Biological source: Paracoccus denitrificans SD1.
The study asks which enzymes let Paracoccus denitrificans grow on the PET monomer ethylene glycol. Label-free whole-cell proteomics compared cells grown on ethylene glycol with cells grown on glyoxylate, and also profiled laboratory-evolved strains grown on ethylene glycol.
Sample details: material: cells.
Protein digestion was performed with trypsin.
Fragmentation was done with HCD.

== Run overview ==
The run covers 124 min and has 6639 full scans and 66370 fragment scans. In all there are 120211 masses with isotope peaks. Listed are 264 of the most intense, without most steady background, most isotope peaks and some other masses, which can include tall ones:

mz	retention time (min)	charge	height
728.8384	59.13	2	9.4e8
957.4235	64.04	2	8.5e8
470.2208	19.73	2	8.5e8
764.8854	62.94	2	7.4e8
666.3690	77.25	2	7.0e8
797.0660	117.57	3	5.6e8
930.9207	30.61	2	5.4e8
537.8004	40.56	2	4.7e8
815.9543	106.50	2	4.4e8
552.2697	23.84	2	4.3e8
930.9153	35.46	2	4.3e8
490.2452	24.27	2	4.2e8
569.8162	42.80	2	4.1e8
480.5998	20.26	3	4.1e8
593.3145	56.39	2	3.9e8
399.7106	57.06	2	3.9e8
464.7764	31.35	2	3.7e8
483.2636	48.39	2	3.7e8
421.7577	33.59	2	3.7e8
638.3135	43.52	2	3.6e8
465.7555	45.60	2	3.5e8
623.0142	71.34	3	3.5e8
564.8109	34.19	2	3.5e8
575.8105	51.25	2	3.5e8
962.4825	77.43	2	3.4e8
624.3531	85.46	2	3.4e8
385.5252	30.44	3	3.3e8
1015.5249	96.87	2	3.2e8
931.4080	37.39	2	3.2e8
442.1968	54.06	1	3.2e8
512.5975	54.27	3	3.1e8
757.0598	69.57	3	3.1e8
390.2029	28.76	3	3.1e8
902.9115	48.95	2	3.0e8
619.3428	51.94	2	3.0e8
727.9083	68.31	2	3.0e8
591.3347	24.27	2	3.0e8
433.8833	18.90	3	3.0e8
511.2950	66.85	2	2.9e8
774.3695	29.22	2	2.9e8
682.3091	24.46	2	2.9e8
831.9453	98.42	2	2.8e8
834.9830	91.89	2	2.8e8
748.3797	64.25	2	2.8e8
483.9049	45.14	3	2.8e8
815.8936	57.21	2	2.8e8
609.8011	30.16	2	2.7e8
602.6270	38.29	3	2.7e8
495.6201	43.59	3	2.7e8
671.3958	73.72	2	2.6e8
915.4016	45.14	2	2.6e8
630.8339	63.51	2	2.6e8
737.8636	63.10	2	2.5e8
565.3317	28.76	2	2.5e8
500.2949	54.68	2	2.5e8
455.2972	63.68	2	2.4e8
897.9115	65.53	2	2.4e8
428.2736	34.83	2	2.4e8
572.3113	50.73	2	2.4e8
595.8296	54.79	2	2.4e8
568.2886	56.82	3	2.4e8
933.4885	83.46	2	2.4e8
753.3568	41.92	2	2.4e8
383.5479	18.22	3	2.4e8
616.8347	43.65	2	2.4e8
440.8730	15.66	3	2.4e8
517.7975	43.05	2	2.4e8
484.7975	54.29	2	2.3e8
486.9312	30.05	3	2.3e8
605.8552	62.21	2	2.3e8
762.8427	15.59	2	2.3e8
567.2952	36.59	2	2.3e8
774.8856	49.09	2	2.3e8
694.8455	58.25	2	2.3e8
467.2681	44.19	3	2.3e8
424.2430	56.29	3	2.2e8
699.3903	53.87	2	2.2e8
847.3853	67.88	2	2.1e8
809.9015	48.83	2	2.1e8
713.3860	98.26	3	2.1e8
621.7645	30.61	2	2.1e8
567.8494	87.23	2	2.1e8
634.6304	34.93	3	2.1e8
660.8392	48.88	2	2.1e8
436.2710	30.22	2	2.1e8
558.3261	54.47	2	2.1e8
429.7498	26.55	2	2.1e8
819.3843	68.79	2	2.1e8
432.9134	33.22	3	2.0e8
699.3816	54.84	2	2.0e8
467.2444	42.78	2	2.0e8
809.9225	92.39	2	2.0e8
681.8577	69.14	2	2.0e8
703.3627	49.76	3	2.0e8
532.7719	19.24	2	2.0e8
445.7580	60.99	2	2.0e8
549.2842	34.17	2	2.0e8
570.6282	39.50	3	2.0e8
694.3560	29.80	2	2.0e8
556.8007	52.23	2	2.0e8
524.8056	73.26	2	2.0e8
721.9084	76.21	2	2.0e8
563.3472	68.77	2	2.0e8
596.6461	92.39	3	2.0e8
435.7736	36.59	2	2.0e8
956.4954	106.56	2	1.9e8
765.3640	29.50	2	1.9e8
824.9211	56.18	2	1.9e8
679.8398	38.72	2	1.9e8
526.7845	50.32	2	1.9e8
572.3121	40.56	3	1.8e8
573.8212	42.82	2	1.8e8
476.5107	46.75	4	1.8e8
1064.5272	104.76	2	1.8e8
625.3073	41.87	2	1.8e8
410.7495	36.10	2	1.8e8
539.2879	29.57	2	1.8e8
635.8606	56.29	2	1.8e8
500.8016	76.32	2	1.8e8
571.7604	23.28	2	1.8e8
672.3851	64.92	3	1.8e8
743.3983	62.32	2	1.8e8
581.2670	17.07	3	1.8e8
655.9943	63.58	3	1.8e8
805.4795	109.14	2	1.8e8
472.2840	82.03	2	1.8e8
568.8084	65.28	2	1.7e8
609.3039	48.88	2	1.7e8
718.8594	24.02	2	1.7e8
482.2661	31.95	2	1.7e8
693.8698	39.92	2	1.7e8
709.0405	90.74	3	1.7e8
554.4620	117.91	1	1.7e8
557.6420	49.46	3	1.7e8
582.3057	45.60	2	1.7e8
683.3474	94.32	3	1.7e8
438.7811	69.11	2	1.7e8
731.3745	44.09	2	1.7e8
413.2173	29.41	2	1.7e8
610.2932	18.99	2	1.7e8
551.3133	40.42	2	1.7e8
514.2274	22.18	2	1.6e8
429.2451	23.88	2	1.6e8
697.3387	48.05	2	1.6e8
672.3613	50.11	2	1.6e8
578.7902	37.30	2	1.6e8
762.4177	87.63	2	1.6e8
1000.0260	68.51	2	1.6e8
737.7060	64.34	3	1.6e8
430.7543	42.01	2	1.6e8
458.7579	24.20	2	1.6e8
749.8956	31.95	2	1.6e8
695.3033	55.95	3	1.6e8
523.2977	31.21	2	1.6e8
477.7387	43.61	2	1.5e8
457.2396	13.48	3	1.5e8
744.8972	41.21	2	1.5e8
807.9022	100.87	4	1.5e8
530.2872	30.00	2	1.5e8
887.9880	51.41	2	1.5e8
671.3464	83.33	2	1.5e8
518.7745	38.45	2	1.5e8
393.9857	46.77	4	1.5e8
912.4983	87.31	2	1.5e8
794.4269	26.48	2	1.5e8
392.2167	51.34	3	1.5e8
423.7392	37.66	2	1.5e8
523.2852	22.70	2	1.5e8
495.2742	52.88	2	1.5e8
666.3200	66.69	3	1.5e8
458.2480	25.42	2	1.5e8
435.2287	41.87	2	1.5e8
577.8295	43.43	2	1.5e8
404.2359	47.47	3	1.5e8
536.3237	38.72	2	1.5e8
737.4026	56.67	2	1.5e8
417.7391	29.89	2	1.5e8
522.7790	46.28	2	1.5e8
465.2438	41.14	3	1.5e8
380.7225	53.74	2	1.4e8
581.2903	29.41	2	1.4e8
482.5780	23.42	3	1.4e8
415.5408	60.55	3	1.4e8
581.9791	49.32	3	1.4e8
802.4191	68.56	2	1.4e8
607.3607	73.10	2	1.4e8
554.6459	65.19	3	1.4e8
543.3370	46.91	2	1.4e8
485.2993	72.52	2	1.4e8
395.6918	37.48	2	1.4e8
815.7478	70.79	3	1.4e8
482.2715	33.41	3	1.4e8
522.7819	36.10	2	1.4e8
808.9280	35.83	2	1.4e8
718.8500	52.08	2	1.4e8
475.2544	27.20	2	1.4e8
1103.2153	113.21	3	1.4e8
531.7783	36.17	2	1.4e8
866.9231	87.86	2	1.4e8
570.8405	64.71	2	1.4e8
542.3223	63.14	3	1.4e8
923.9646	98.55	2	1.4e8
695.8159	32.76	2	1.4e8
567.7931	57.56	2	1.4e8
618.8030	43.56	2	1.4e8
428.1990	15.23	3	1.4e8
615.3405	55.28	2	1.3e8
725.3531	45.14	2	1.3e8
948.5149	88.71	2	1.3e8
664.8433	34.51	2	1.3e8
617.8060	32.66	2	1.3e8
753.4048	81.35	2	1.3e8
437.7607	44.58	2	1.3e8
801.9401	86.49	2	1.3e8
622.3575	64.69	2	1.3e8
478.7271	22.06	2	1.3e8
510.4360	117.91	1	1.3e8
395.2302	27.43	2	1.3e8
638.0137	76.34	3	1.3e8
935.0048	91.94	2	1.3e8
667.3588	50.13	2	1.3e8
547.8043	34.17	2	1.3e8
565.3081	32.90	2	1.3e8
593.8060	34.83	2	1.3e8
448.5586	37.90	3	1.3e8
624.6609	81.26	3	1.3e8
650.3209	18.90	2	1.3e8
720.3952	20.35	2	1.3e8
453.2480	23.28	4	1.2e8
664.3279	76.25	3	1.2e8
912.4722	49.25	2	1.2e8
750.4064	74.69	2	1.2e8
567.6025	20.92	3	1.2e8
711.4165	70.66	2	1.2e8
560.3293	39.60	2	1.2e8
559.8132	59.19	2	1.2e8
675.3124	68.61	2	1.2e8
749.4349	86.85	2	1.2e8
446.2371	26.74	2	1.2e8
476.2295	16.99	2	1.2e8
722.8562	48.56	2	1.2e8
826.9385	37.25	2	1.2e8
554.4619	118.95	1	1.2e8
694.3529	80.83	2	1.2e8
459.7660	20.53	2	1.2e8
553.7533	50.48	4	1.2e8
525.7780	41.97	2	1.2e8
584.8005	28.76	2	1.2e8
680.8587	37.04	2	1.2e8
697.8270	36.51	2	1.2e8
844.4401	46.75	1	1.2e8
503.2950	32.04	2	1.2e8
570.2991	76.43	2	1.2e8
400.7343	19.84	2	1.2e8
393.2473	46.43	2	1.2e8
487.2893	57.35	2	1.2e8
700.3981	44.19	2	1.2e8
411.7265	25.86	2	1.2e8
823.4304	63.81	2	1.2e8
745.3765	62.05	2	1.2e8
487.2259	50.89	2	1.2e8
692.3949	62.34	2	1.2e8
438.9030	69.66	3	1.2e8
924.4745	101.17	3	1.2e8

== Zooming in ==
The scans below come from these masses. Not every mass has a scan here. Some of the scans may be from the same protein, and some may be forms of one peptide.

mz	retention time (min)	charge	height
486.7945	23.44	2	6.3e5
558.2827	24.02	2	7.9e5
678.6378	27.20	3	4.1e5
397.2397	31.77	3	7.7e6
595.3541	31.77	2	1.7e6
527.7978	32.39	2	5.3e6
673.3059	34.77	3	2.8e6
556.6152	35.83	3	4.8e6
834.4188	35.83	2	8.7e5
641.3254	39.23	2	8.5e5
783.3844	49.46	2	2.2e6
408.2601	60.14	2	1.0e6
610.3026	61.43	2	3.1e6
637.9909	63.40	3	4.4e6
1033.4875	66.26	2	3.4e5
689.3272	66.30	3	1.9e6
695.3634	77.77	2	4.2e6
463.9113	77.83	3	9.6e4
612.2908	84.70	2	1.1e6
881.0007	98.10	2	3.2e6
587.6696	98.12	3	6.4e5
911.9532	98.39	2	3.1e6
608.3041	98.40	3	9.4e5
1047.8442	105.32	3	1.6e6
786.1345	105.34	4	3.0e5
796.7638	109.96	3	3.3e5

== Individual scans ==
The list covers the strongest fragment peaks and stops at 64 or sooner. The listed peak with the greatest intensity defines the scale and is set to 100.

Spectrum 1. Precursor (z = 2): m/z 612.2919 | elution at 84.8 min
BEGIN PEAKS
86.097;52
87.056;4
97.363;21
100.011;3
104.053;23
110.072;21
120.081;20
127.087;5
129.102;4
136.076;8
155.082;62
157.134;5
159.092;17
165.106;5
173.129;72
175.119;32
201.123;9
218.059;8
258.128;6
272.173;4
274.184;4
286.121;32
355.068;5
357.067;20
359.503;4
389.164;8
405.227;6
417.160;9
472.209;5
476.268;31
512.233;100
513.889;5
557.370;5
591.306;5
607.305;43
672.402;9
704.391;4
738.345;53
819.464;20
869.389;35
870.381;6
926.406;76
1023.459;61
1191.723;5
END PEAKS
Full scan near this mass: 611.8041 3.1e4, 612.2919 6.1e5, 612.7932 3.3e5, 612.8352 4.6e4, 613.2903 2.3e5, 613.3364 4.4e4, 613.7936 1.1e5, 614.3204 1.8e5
Interpreted peaks:
175.119: y1
274.184: y2
405.227: y3
476.268: y4
607.305: y5
738.345: y6
869.389: y7
926.406: y8
1023.459: y9
512.233: y9++
201.123: b2
173.129: a2
127.087: int(PG-CO)
155.082: int(PG)
286.121: int(PGM)
417.160: int(PGMM)
86.097: Imm-L/I
104.053: Imm-M
Best match: SLPGMMMAMVR (0.99)
Protein: Dihydroxy-acid dehydratase (ilvD, A1B3I2)

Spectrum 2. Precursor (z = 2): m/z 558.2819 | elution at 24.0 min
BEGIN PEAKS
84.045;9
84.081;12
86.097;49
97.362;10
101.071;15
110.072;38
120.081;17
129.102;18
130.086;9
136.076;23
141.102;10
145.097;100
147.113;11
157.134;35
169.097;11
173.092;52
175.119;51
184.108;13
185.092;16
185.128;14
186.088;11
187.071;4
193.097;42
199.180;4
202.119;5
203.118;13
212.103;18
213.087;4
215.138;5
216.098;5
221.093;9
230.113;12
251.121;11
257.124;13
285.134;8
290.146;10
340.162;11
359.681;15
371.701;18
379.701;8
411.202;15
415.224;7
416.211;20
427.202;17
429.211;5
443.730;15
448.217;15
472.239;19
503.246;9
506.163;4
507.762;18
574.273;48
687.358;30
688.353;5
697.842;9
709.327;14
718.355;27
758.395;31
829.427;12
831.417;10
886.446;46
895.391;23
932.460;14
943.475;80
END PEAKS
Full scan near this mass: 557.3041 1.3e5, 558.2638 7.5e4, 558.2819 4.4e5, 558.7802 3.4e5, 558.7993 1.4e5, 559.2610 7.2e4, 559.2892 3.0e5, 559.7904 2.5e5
Interpreted peaks:
175.119: y1
290.146: y2
427.202: y3
574.273: y4
687.358: y5
758.395: y6
379.701: y6++
829.427: y7
415.224: y7++
886.446: y8
443.730: y8++
943.475: y9
472.239: y9++
507.762: y10++
173.092: b2
230.113: b3
429.211: b6
212.103: b3-H2O
340.162: b5-H2O
411.202: b6-H2O
145.097: a2
202.119: a3
157.134: int(AI-CO)
185.128: int(AI)
186.088: int(AGG)
257.124: int(AGGA)
285.134: int(FH)
86.097: Imm-L/I
110.072: Imm-H
120.081: Imm-F
Best match: TAGGAAIFHDR (0.99)
Protein: Putative esterase (Pden_2565, A1B558)

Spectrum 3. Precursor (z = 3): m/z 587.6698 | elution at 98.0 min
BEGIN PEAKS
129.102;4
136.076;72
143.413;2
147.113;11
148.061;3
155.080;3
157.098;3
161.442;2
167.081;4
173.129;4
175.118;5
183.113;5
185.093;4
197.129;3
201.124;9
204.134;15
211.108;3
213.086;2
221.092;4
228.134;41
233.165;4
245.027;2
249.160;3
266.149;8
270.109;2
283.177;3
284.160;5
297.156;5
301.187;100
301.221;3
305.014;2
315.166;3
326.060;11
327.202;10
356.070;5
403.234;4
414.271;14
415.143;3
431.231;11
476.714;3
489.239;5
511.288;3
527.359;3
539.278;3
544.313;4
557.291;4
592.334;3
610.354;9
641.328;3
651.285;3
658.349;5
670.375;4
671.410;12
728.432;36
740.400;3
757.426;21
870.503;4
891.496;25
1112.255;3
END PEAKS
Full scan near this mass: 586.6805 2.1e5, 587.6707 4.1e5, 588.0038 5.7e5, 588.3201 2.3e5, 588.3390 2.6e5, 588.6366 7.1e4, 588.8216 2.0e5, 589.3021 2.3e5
Interpreted peaks:
147.113: y1
204.134: y2
301.187: y3
414.271: y4
527.359: y5
671.410: y7
728.432: y8
891.496: y9
228.134: b2
327.202: b3
511.288: b5
610.354: b6
757.426: b7
870.503: b8
129.102: y1-H2O
283.177: y3-H2O
284.160: y3-NH3
211.108: b2-NH3
740.400: b7-NH3
155.080: int(PG)
157.098: int(PS-CO)
167.081: int(PS-H2O)
173.129: int(SI-CO)
183.113: int(SI-H2O)
185.093: int(PS)
197.129: int(VP)
201.124: int(SI)
221.092: int(YG)
315.166: int(GGSI)
431.231: int(PSVF)
544.313: int(PSVFI)
136.076: Imm-Y
Best match: LNVPSVFIYGGSILPGK (0.99)
Protein: Dihydroxy-acid dehydratase (ilvD, A1B3I2)

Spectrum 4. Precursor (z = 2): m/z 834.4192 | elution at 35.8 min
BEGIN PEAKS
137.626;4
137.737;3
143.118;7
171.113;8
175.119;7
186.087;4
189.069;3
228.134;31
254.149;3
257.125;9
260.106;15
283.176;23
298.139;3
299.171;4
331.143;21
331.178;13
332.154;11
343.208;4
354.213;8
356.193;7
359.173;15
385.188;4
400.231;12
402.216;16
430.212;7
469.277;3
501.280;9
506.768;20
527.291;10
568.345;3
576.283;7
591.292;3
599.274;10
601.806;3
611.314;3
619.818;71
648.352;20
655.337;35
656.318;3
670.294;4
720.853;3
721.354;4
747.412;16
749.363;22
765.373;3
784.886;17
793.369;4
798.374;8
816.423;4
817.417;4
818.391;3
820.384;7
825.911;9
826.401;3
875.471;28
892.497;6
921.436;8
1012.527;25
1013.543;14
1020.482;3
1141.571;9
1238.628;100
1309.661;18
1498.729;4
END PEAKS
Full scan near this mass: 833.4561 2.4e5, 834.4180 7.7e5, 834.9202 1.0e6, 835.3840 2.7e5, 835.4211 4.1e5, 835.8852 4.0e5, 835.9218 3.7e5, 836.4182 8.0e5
Interpreted peaks:
175.119: y1
343.208: y3
400.231: y4
501.280: y5
648.352: y6
747.412: y7
875.471: y8
1012.527: y9
506.768: y9++
1141.571: y10
1238.628: y11
619.818: y11++
1309.661: y12
655.337: y12++
720.853: y13++
749.363: y14++
784.886: y15++
171.113: b2
228.134: b3
359.173: b4
430.212: b5
656.318: b7
793.369: b8
921.436: b9
1020.482: b10
611.314: y11-NH3++
143.118: a2
331.178: a4
402.216: a5
765.373: a8
825.911: precursor-NH3++
189.069: int(GM)
260.106: int(AGM)
298.139: int(APE)
331.143: int(AGMA)
591.292: int(PEHQV)
721.354: y13++ iso1
Best match: VAGMAPEHQVFTGPAR (0.99)
Protein: Dihydroxy-acid dehydratase (ilvD, A1B3I2)

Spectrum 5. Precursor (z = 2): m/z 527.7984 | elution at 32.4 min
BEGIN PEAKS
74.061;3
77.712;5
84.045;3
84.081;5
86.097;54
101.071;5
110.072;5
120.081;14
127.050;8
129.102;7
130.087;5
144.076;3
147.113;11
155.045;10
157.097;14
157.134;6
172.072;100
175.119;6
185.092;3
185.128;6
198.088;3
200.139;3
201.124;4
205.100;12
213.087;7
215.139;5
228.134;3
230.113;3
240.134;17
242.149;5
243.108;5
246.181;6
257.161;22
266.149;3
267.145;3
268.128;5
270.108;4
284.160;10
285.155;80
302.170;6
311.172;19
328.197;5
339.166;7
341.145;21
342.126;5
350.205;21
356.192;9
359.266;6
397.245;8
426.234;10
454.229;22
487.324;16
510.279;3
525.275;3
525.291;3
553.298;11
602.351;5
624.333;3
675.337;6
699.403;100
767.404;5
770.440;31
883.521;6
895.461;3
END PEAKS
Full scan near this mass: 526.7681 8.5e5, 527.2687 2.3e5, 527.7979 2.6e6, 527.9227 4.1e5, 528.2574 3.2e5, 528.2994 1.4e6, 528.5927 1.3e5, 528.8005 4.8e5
Interpreted peaks:
147.113: y1
246.181: y2
359.266: y3
487.324: y5
602.351: y6
699.403: y7
350.205: y7++
770.440: y8
883.521: y9
172.072: b2
285.155: b3
356.192: b4
129.102: y1-H2O
130.087: y1-NH3
155.045: b2-NH3
267.145: b3-H2O
268.128: b3-NH3
339.166: b4-NH3
144.076: a2
257.161: a3
328.197: a4
157.134: int(LA-CO)
185.092: int(PD-CO)
185.128: int(LA)
200.139: int(NL-CO)
213.087: int(PD)
228.134: int(NL)
242.149: int(GAI)
270.108: int(PDG)
341.145: int(APDG)
454.229: int(PDGAI)
553.298: int(PDGAIV)
84.081: Imm-K-NH3
86.097: Imm-L/I
Best match: GNLAPDGAIVK (0.99)
Protein: Dihydroxy-acid dehydratase (ilvD, A1B3I2)

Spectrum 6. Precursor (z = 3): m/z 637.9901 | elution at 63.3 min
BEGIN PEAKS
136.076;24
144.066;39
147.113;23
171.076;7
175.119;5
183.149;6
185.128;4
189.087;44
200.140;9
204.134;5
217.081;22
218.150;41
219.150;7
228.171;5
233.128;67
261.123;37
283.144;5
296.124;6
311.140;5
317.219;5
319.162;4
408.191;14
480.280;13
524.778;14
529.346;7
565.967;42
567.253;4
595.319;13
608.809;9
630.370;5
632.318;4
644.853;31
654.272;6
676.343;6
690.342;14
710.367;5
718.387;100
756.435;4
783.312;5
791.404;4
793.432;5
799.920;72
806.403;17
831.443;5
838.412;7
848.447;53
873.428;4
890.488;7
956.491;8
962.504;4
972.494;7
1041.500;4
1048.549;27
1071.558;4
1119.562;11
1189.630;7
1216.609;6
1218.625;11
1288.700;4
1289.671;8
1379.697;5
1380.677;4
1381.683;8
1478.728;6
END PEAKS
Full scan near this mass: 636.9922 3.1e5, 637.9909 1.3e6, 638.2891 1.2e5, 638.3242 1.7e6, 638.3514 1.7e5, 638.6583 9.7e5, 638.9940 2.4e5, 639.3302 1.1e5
Interpreted peaks:
147.113: y1
218.150: y2
317.219: y3
480.280: y4
806.403: y8
962.504: y9
1189.630: y11
1288.700: y12
644.853: y12++
718.387: y13++
799.920: y14++
848.447: y15++
565.967: y15+++
217.081: b2
200.140: y2-H2O
791.404: y14-NH3++
296.124: b3-H2O
189.087: a2
632.318: precursor-NH3+++
233.128: int(PY-CO)
261.123: int(PY)
283.144: int(YF-CO)
311.140: int(YF)
408.191: int(PYF)
136.076: Imm-Y
Best match: DTPYFVNLRPGGDYVAK (0.99)
Protein: Dihydroxy-acid dehydratase (ilvD, A1B3I2)

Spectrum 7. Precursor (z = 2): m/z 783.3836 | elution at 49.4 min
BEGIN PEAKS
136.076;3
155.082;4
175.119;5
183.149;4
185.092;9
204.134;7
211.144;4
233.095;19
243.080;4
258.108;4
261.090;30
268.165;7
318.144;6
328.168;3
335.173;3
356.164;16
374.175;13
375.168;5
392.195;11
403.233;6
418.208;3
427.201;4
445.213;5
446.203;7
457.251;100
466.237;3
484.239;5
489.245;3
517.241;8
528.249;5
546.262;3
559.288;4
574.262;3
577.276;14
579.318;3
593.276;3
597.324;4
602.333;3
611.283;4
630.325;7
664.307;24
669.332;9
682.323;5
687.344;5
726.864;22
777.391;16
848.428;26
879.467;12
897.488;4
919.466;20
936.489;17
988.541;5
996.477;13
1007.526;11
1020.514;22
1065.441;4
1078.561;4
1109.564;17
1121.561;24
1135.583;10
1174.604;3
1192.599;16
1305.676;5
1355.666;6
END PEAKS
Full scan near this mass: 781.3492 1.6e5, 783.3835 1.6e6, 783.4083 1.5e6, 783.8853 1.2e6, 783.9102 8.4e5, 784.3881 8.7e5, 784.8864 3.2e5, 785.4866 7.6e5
Interpreted peaks:
204.134: y2
335.173: y3
392.195: y4
577.276: y6
664.307: y7
777.391: y8
848.428: y9
919.466: y10
1020.514: y11
1121.561: y12
1192.599: y13
1305.676: y14
261.090: b2
374.175: b3
445.213: b4
546.262: b5
318.144: y3-NH3
375.168: y4-NH3
243.080: b2-H2O
356.164: b3-H2O
427.201: b4-H2O
528.249: b5-H2O
233.095: a2
Best match: EMLATTAALSGQGMGK (0.99)
Protein: Dihydroxy-acid dehydratase (ilvD, A1B3I2)
Probably mixed in: IPGYGAAGPLPDPGQR (2+, m/z 783.41): y1 175.119, b2 211.144, b3 268.165, y4 457.251, b6 559.288, b7 630.325, y6 669.332, b8 687.344, y8 879.467, b10 897.488, y9 936.489, y10 1007.526, y11 1078.561, b12 1109.564, y12 1135.583, y14 1355.666

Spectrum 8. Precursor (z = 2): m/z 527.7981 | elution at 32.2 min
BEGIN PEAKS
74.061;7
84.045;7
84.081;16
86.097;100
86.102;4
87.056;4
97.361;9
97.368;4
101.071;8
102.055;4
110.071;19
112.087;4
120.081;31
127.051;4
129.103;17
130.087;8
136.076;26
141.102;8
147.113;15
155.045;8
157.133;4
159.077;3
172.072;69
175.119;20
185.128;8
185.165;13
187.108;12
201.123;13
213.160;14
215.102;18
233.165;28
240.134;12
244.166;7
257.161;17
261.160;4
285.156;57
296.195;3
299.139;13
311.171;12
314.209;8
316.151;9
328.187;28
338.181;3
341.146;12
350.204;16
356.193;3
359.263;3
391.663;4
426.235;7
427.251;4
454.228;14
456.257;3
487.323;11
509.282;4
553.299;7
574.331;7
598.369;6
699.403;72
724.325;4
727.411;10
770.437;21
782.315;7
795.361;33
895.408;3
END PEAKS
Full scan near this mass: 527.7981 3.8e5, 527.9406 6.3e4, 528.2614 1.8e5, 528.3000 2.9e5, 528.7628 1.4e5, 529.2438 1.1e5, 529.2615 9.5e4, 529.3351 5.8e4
The same precursor as scan 5 and at about the same time. Shared peaks include scan 5's b3, b4, y1, y3, y5, y7, y7++ and y8.
Interpreted peaks:
147.113: y1
359.263: y3
487.323: y5
244.166: y5++
699.403: y7
350.204: y7++
770.437: y8
172.072: b2
285.156: b3
356.193: b4
129.103: y1-H2O
130.087: y1-NH3
155.045: b2-NH3
338.181: b4-H2O
257.161: a3
157.133: int(LA-CO)
185.128: int(LA)
185.165: int(IV-CO)
213.160: int(IV)
341.146: int(APDG)
454.228: int(PDGAI)
553.299: int(PDGAIV)
84.081: Imm-K-NH3
86.097: Imm-L/I
87.056: Imm-N
Best match: GNLAPDGAIVK (0.99)
Protein: Dihydroxy-acid dehydratase (ilvD, A1B3I2)

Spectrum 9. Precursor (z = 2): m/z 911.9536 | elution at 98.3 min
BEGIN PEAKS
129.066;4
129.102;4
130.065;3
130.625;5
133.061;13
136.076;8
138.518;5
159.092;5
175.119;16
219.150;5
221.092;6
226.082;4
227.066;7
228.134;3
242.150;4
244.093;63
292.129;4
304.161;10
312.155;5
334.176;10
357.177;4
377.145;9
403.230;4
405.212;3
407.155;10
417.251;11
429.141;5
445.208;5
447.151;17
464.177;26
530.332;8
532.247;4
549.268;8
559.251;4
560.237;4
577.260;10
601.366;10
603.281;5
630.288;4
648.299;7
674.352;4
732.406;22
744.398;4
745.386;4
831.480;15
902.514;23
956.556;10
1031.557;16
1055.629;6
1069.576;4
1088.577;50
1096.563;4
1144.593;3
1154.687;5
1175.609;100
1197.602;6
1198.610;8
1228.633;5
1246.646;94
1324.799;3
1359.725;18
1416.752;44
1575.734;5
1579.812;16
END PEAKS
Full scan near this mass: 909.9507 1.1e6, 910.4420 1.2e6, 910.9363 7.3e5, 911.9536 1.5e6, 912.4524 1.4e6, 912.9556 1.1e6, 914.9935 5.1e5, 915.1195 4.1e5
Interpreted peaks:
175.119: y1
304.161: y2
530.332: y4
601.366: y5
732.406: y6
831.480: y7
902.514: y8
1031.557: y9
1088.577: y10
1175.609: y11
1246.646: y12
1359.725: y13
1416.752: y14
1579.812: y15
244.093: b2
407.155: b3
464.177: b4
577.260: b5
648.299: b6
1228.633: y12-H2O
226.082: b2-H2O
227.066: b2-NH3
447.151: b4-NH3
559.251: b5-H2O
560.237: b5-NH3
630.288: b6-H2O
549.268: a5
221.092: int(YG)
242.150: int(GLA)
292.129: int(QY)
334.176: int(YGL)
357.177: int(GEAV)
405.212: int(YGLA)
136.076: Imm-Y
Best match: DQYGLASGEAVMALIER (0.99)
Protein: Dihydroxy-acid dehydratase (ilvD, A1B3I2)

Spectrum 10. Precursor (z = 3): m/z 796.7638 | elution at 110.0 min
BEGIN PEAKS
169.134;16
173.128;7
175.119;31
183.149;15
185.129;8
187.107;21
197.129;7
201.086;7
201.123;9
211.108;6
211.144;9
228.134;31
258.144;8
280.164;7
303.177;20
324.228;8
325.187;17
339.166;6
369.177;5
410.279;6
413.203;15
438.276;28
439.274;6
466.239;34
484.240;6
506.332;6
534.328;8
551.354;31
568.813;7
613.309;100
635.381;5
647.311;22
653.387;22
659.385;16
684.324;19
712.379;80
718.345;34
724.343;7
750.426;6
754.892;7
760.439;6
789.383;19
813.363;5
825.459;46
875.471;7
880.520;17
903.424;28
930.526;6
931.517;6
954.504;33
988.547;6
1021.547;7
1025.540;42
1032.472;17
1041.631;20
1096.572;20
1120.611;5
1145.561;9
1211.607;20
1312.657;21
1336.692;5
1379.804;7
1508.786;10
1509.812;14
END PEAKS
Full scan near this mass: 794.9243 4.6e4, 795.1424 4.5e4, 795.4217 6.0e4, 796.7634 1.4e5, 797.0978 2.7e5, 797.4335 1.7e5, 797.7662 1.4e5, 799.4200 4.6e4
Interpreted peaks:
175.119: y1
303.177: y2
466.239: y3
613.309: y4
712.379: y5
825.459: y6
954.504: y7
1025.540: y8
1096.572: y9
1211.607: y10
1312.657: y11
1508.786: y13
754.892: y13++
228.134: b2
325.187: b3
438.276: b4
551.354: b5
880.520: b8
211.108: b2-NH3
534.328: b5-NH3
635.381: b6-NH3
410.279: a4
169.134: int(PV-CO)
173.128: int(TV-CO)
183.149: int(PL-CO)
197.129: int(PV)
201.086: int(AE)
201.123: int(TV)
211.144: int(PL)
324.228: int(PLI)
413.203: int(PVTD)
484.240: int(PVTDA)
653.387: int(PLITVE)
Best match: INPLITVEPVTDAAELVFYQR (0.99)
Protein: Regulatory protein, LuxR (Pden_0081, A1AY54)

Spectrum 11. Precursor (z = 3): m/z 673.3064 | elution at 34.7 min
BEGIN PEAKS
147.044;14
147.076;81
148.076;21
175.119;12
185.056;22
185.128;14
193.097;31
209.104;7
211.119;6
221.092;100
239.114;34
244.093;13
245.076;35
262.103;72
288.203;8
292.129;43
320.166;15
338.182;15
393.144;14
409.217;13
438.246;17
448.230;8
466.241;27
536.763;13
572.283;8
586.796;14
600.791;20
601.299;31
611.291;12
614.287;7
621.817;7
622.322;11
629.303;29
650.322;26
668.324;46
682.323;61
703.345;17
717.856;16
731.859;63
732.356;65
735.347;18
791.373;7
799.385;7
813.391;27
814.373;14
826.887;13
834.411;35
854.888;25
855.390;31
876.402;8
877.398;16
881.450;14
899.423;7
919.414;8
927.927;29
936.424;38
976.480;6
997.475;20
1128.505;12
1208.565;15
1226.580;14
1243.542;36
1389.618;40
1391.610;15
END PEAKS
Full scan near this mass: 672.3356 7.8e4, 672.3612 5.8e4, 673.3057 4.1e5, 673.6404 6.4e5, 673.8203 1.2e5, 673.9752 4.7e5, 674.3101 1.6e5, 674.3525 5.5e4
Interpreted peaks:
147.076: y1
262.103: y2
393.144: y3
1389.618: y13
899.423: y17++
927.927: y18++
221.092: b2
292.129: b3
629.303: b6
1226.580: b13
682.323: b14++
731.859: b15++
813.391: b16++
936.424: b18++
244.093: y2-H2O
245.076: y2-NH3
854.888: y16-H2O++
855.390: y16-NH3++
919.414: y18-NH3++
611.291: b6-H2O
1208.565: b13-H2O
193.097: a2
211.119: int(TH-CO)
239.114: int(TH)
338.182: int(VTH)
409.217: int(AVTH)
732.356: b15++ iso1
Best match: YGAVTHPGAAAETHVYMDQ (0.99)
Protein: Dihydroxy-acid dehydratase (ilvD, A1B3I2)

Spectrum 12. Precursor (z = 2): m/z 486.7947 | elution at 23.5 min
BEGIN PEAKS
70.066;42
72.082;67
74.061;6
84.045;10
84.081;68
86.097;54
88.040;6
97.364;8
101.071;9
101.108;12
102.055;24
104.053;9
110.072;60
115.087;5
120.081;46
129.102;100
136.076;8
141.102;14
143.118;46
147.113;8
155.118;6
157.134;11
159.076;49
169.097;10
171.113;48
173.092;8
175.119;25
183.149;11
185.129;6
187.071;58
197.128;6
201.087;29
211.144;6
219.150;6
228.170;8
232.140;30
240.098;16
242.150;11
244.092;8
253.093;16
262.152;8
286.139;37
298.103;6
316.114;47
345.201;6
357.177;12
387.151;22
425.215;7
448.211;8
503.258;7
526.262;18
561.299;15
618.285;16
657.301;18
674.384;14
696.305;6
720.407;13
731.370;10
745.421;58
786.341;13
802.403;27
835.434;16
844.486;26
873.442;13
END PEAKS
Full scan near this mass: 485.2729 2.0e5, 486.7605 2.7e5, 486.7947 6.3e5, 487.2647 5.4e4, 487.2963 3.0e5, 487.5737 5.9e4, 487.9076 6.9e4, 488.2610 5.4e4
Interpreted peaks:
175.119: y1
232.140: y2
448.211: y4
561.299: y5
674.384: y6
745.421: y7
844.486: y8
228.170: b2
211.144: b2-NH3
101.108: a1
72.082: Imm-V
74.061: Imm-T
84.081: Imm-K-NH3
86.097: Imm-L/I
88.040: Imm-D
Best match: KVALITDGR (0.99)
Protein: Dihydroxy-acid dehydratase (ilvD, A1B3I2)

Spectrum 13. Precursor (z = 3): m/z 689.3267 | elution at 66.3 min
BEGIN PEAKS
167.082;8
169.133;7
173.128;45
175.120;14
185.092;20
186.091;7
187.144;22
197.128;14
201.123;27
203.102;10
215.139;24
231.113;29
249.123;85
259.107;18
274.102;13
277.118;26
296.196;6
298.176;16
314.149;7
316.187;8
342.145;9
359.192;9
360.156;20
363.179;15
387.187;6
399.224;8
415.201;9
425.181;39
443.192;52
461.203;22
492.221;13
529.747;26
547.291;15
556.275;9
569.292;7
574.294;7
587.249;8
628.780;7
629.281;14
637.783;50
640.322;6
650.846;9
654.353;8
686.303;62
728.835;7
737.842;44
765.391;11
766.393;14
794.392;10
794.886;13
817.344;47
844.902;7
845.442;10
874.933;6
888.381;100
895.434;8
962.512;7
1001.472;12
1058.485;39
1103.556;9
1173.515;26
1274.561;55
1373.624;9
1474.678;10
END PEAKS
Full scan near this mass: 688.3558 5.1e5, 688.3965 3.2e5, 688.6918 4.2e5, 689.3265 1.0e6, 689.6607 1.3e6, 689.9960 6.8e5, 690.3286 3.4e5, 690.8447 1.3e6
Interpreted peaks:
175.120: y1
363.179: y3
492.221: y4
629.281: y5
686.303: y6
817.344: y7
888.381: y8
1001.472: y9
1058.485: y10
529.747: y10++
1173.515: y11
1274.561: y12
637.783: y12++
1373.624: y13
1474.678: y14
737.842: y14++
844.902: y16++
895.434: y17++
277.118: b2
628.780: y12-H2O++
728.835: y14-H2O++
259.107: b2-H2O
360.156: b3-H2O
461.203: b4-H2O
249.123: a2
173.128: int(TV-CO)
185.092: int(TT-H2O)
187.144: int(TI-CO)
197.128: int(TI-H2O)
201.123: int(TV)
203.102: int(TT)
215.139: int(TI)
274.102: int(TDG)
298.176: int(TTI-H2O)
316.187: int(TTI)
387.187: int(TDGI)
Best match: EFTTITVTDGIAMGHEGMR (0.99)
Protein: Dihydroxy-acid dehydratase (ilvD, A1B3I2)

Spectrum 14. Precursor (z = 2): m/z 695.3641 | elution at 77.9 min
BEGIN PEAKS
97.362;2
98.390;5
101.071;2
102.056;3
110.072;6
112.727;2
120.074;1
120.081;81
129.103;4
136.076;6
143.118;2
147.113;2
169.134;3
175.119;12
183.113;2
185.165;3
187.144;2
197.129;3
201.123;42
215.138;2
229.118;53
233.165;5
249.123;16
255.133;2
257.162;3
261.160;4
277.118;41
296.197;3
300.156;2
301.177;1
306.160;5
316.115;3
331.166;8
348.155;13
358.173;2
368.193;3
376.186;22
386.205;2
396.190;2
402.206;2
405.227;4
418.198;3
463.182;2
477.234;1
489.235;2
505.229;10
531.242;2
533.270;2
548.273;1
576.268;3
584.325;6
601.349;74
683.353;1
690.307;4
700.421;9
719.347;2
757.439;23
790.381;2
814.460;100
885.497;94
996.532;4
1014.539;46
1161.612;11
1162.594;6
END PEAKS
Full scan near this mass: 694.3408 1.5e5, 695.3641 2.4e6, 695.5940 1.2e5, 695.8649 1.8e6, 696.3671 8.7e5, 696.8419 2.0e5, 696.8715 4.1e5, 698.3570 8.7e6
Interpreted peaks:
175.119: y1
306.160: y2
405.227: y3
601.349: y5
700.421: y6
757.439: y7
814.460: y8
885.497: y9
1014.539: y10
1161.612: y11
229.118: b2
376.186: b3
505.229: b4
576.268: b5
690.307: b7
584.325: y5-NH3
996.532: y10-H2O
358.173: b3-H2O
201.123: a2
477.234: a4
548.273: a5
169.134: int(VP-CO)
197.129: int(VP)
233.165: int(LF-CO)
249.123: int(FE-CO)
261.160: int(LF)
277.118: int(FE)
296.197: int(VPV)
348.155: int(FEA)
102.056: Imm-E
120.081: Imm-F
Best match: DLFEAGGVPVVMR (0.99)
Protein: Dihydroxy-acid dehydratase (ilvD, A1B3I2)

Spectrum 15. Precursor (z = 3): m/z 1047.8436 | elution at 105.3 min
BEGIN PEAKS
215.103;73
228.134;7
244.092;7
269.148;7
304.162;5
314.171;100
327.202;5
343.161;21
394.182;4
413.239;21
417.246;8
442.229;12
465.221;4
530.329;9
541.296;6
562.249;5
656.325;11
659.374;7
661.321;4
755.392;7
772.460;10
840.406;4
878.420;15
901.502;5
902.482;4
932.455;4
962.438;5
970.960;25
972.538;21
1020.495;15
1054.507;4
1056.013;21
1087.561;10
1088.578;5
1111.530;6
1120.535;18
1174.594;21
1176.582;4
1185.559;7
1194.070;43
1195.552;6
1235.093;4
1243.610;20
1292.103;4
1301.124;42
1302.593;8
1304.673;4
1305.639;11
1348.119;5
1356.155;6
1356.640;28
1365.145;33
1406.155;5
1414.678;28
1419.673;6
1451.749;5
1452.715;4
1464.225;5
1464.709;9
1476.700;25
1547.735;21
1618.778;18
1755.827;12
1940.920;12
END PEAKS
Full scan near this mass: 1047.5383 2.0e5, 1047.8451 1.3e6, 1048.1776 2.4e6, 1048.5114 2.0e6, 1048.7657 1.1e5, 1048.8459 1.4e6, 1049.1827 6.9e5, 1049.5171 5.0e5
Interpreted peaks:
304.162: y2
417.246: y3
530.329: y4
659.374: y5
772.460: y6
901.502: y7
972.538: y8
1087.561: y9
1174.594: y10
1305.639: y11
1419.673: y12
1476.700: y13
1547.735: y14
1618.778: y15
1755.827: y16
878.420: y16++
1940.920: y18
970.960: y18++
1020.495: y19++
1056.013: y20++
1120.535: y21++
1194.070: y22++
1243.610: y23++
1301.124: y24++
1365.145: y25++
1414.678: y26++
1464.225: y27++
215.103: b2
314.171: b3
413.239: b4
541.296: b5
656.325: b6
755.392: b7
962.438: y18-NH3++
1111.530: y21-H2O++
1235.093: y23-NH3++
1292.103: y24-H2O++
1356.640: y25-NH3++
1406.155: y26-NH3++
228.134: int(VQ)
244.092: int(QD)
327.202: int(VVQ)
343.161: int(VQD)
394.182: int(GQHA)
442.229: int(VVQD)
Best match: DVVVQDVFEAVGQHAAGNMSDAELEILER (0.99)
Protein: Dihydroxy-acid dehydratase (ilvD, A1B3I2)

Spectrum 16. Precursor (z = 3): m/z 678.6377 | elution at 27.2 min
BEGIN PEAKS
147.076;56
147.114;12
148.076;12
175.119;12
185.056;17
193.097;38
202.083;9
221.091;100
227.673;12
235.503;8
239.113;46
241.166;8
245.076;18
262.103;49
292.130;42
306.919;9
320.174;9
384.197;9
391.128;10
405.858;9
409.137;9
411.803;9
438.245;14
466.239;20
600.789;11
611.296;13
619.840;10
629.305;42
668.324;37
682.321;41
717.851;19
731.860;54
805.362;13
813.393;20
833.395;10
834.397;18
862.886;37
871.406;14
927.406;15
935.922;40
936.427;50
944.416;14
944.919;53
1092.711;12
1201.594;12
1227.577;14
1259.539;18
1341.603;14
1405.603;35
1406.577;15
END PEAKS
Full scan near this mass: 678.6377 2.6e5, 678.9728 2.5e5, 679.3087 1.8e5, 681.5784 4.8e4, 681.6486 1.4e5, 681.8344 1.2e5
Relative to scan 11, this peptide measures about 15.99 Da heavier. Shared peaks include that scan's b2, b3, b6, b14++, b15++, b16++, y1 and y2. Moved by the same mass, divided by the ion's charge: that scan's b18++ to 944.416, y3 to 409.137, y13 to 1405.603, y18++ to 935.922.
Interpreted peaks:
147.076: y1
262.103: y2
409.137: y3
1405.603: y13
935.922: y18++
221.091: b2
292.130: b3
629.305: b6
682.321: b14++
731.860: b15++
813.393: b16++
944.416: b18++
245.076: y2-NH3
391.128: y3-H2O
1341.603: y13-CH4SO
862.886: y16-H2O++
927.406: y18-NH3++
611.296: b6-H2O
193.097: a2
239.113: int(TH)
936.427: y18++ iso1
Best match: YGAVTHPGAAAETHVYM[Oxidation]DQ (0.99)
Protein: Dihydroxy-acid dehydratase (ilvD, A1B3I2)

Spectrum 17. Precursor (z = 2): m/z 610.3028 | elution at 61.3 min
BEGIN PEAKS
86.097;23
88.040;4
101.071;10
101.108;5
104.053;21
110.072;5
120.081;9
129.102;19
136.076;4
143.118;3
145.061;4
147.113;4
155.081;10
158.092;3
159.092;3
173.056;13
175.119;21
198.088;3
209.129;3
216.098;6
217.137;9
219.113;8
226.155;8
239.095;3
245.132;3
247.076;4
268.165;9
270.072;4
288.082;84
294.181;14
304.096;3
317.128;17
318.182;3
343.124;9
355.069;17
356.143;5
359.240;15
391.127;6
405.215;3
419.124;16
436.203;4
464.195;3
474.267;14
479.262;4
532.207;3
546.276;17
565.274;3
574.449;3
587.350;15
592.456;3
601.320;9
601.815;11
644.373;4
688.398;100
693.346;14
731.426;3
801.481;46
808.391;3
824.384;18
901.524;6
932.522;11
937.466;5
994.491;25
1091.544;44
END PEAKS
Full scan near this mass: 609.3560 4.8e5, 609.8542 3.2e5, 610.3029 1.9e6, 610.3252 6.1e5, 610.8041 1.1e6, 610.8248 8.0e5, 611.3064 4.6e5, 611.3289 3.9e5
Interpreted peaks:
175.119: y1
359.240: y3
474.267: y4
587.350: y5
294.181: y5++
688.398: y6
801.481: y7
932.522: y8
173.056: b2
288.082: b3
419.124: b4
532.207: b5
158.092: y1-NH3
270.072: b3-H2O
88.040: a1
145.061: a2
391.127: a4
217.137: int(MI-CO)
245.132: int(MI)
247.076: int(DM)
304.096: int(GDM)
86.097: Imm-L/I
104.053: Imm-M
Best match: DGDMITIDAIR (0.99)
Protein: Dihydroxy-acid dehydratase (ilvD, A1B3I2)

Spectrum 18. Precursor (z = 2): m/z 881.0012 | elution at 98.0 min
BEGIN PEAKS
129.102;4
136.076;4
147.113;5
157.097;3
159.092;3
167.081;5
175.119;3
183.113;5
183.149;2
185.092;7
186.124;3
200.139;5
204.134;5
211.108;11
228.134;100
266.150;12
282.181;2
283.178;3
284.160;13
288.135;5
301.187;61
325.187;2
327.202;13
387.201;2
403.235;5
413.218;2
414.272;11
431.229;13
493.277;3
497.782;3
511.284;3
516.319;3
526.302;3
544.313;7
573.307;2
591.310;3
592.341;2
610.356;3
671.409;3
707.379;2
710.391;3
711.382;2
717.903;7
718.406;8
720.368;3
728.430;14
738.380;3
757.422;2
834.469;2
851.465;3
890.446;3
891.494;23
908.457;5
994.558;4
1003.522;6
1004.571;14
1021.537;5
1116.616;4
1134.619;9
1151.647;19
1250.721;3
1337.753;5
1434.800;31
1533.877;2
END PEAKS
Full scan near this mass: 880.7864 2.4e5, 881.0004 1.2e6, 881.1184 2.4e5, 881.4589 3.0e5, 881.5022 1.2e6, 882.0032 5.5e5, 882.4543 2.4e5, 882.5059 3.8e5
The same neutral mass as scan 3, at another charge and at about the same time. Recurring here: that scan's b7, y1, y2, y3, y4, y7, y8 and y9.
Interpreted peaks:
147.113: y1
204.134: y2
301.187: y3
414.272: y4
671.409: y7
728.430: y8
891.494: y9
1004.571: y10
1151.647: y11
1250.721: y12
1337.753: y13
1434.800: y14
717.903: y14++
1533.877: y15
228.134: b2
327.202: b3
511.284: b5
610.356: b6
757.422: b7
129.102: y1-H2O
186.124: y2-H2O
283.178: y3-H2O
284.160: y3-NH3
1134.619: y11-NH3
211.108: b2-NH3
493.277: b5-H2O
592.341: b6-H2O
200.139: a2
157.097: int(PS-CO)
167.081: int(PS-H2O)
185.092: int(PS)
431.229: int(PSVF)
544.313: int(PSVFI)
707.379: int(PSVFIY)
136.076: Imm-Y
718.406: y14++ iso1
Best match: LNVPSVFIYGGSILPGK (0.99)
Protein: Dihydroxy-acid dehydratase (ilvD, A1B3I2)

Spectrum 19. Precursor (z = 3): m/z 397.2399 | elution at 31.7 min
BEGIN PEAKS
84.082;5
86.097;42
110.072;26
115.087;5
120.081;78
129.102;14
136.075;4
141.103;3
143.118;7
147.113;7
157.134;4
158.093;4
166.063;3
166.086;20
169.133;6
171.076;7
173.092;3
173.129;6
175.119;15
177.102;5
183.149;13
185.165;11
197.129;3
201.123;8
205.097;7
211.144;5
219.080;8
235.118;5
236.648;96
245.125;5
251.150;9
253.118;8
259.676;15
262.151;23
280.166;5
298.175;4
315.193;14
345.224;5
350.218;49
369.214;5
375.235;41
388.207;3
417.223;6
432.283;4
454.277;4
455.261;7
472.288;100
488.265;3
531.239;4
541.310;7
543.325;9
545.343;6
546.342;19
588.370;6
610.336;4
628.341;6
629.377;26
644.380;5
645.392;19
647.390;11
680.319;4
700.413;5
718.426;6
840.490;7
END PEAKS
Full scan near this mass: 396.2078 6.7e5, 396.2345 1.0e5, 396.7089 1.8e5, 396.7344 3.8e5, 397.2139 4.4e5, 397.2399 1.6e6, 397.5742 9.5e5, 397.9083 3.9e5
Interpreted peaks:
175.119: y1
262.151: y2
375.235: y3
472.288: y4
236.648: y4++
543.325: y5
840.490: y8
350.218: b3
546.342: b5
647.390: b6
718.426: b7
158.093: y1-NH3
245.125: y2-NH3
454.277: y4-H2O
455.261: y4-NH3
629.377: b6-H2O
315.193: b6-H2O++
700.413: b7-H2O
185.165: a2
169.133: int(PV-CO)
173.092: int(TA)
173.129: int(VT-CO)
183.149: int(PL-CO)
197.129: int(PV)
201.123: int(VT)
211.144: int(PL)
235.118: int(HP)
251.150: int(IH)
280.166: int(PVT-H2O)
298.175: int(PVT)
369.214: int(PVTA)
86.097: Imm-L/I
110.072: Imm-H
Best match: VIHPVTAPLSR (0.99)
Protein: Dihydroxy-acid dehydratase (ilvD, A1B3I2)

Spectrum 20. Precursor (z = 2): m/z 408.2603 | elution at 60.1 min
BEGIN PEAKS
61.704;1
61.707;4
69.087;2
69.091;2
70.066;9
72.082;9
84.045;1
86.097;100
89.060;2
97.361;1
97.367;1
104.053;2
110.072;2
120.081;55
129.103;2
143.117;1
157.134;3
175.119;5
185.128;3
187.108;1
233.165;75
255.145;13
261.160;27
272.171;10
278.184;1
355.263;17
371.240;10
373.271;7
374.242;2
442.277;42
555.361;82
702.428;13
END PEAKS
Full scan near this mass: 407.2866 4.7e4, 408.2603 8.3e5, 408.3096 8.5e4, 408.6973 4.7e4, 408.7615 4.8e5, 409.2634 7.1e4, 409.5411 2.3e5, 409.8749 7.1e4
Interpreted peaks:
175.119: y1
272.171: y2
371.240: y3
442.277: y4
555.361: y5
278.184: y5++
702.428: y6
261.160: b2
374.242: b3
255.145: y2-NH3
233.165: a2
157.134: int(LA-CO)
185.128: int(LA)
70.066: Imm-P
72.082: Imm-V
86.097: Imm-L/I
120.081: Imm-F
Best match: LFLAVPR (0.99)
Protein: Putative esterase (Pden_2565, A1B558)

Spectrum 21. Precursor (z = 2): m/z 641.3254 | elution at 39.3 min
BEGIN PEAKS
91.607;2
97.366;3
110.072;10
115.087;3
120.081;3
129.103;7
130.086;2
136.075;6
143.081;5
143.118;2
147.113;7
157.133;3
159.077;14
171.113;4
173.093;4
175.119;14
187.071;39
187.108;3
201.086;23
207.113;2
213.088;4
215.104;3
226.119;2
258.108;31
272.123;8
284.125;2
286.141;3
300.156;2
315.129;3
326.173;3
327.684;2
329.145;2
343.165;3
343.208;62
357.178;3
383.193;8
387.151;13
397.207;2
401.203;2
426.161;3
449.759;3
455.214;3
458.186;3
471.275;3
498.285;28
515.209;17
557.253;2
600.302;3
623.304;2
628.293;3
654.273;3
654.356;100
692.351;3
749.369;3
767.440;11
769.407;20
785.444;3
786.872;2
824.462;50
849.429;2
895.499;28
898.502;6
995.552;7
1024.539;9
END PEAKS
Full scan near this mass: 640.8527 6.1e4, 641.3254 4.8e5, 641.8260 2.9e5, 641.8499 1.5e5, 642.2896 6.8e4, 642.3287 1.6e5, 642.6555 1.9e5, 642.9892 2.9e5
Interpreted peaks:
175.119: y1
343.208: y3
654.356: y6
327.684: y6++
767.440: y7
824.462: y8
895.499: y9
1024.539: y10
187.071: b2
258.108: b3
387.151: b4
458.186: b5
515.209: b6
628.293: b7
159.077: a2
600.302: a7
115.087: int(AA-CO)
143.081: int(AA)
143.118: int(GL-CO)
171.113: int(GL)
173.093: int(AE-CO)
187.108: int(VD-CO)
201.086: int(AE)
213.088: int(DP)
215.104: int(VD)
272.123: int(AAE)
284.125: int(DPA)
329.145: int(AEAG)
383.193: int(VDPA)
Best match: DAAEAGLPVDPAR (0.99)
Protein: Putative esterase (Pden_2565, A1B558)

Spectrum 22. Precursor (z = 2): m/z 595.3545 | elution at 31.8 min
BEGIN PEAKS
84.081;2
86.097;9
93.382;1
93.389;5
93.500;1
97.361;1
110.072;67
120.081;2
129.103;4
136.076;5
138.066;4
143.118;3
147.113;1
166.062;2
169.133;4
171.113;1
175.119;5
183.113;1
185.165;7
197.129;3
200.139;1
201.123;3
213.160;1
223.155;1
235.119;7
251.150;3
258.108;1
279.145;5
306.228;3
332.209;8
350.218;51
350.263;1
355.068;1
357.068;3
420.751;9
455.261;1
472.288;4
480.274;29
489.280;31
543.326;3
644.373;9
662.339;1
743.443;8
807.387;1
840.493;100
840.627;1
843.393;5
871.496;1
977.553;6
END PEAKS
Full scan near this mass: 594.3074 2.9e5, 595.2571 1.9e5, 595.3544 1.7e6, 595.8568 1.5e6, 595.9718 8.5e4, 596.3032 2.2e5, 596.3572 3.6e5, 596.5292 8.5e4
The same neutral mass as scan 19, in a different charge state and at about the same time. Recurring here: scan 19's b3, y1, y4, y5 and y8.
Interpreted peaks:
175.119: y1
472.288: y4
543.326: y5
644.373: y6
743.443: y7
840.493: y8
420.751: y8++
977.553: y9
489.280: y9++
213.160: b2
350.218: b3
455.261: y4-NH3
480.274: y9-H2O++
332.209: b3-H2O
185.165: a2
169.133: int(PV-CO)
183.113: int(VT-H2O)
197.129: int(PV)
201.123: int(VT)
223.155: int(IH-CO)
235.119: int(HP)
251.150: int(IH)
86.097: Imm-L/I
110.072: Imm-H
Best match: VIHPVTAPLSR (0.99)
Protein: Dihydroxy-acid dehydratase (ilvD, A1B3I2)

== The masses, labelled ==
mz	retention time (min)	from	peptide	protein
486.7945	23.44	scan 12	KVALITDGR	ilvD
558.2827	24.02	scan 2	TAGGAAIFHDR	Putative esterase (A1B558)
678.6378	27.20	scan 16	YGAVTHPGAAAETHVYM[Oxidation]DQ	ilvD
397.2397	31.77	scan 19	VIHPVTAPLSR	ilvD
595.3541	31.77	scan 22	VIHPVTAPLSR	ilvD
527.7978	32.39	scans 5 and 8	GNLAPDGAIVK	ilvD
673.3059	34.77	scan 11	YGAVTHPGAAAETHVYMDQ	ilvD
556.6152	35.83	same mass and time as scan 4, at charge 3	VAGMAPEHQVFTGPAR	ilvD
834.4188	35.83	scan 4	VAGMAPEHQVFTGPAR	ilvD
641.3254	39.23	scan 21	DAAEAGLPVDPAR	Putative esterase (A1B558)
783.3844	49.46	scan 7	EMLATTAALSGQGMGK	ilvD
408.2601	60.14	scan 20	LFLAVPR	Putative esterase (A1B558)
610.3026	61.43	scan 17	DGDMITIDAIR	ilvD
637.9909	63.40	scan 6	DTPYFVNLRPGGDYVAK	ilvD
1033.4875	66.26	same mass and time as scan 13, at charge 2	EFTTITVTDGIAMGHEGMR	ilvD
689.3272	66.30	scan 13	EFTTITVTDGIAMGHEGMR	ilvD
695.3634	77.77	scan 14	DLFEAGGVPVVMR	ilvD
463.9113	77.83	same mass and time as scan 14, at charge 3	DLFEAGGVPVVMR	ilvD
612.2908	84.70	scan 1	SLPGMMMAMVR	ilvD
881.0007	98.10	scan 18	LNVPSVFIYGGSILPGK	ilvD
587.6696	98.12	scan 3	LNVPSVFIYGGSILPGK	ilvD
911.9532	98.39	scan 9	DQYGLASGEAVMALIER	ilvD
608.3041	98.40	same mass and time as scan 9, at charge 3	DQYGLASGEAVMALIER	ilvD
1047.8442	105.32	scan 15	DVVVQDVFEAVGQHAAGNMSDAELEILER	ilvD
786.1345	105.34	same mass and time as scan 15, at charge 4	DVVVQDVFEAVGQHAAGNMSDAELEILER	ilvD
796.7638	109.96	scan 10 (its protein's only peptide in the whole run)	INPLITVEPVTDAAELVFYQR	Regulatory protein, LuxR (A1AY54) (rests on one peptide)

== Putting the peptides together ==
- Scans 1, 3, 4, 5, 6, 7, 8, 9, 11, 12, 13, 14, 15, 16, 17, 18, 19 and 22: 14 peptides of Dihydroxy-acid dehydratase (ilvD, A1B3I2). These scans cover residues 80-98, 132-159, 164-192, 235-251, 306-335, 370-380, 389-415, 453-477, 505-515 and 559-577 of its 577 residues.
- Scans 2, 20 and 21: 3 peptides of Putative esterase (Pden_2565, A1B558). These scans cover residues 43-49, 125-135 and 142-154 of its 277 residues.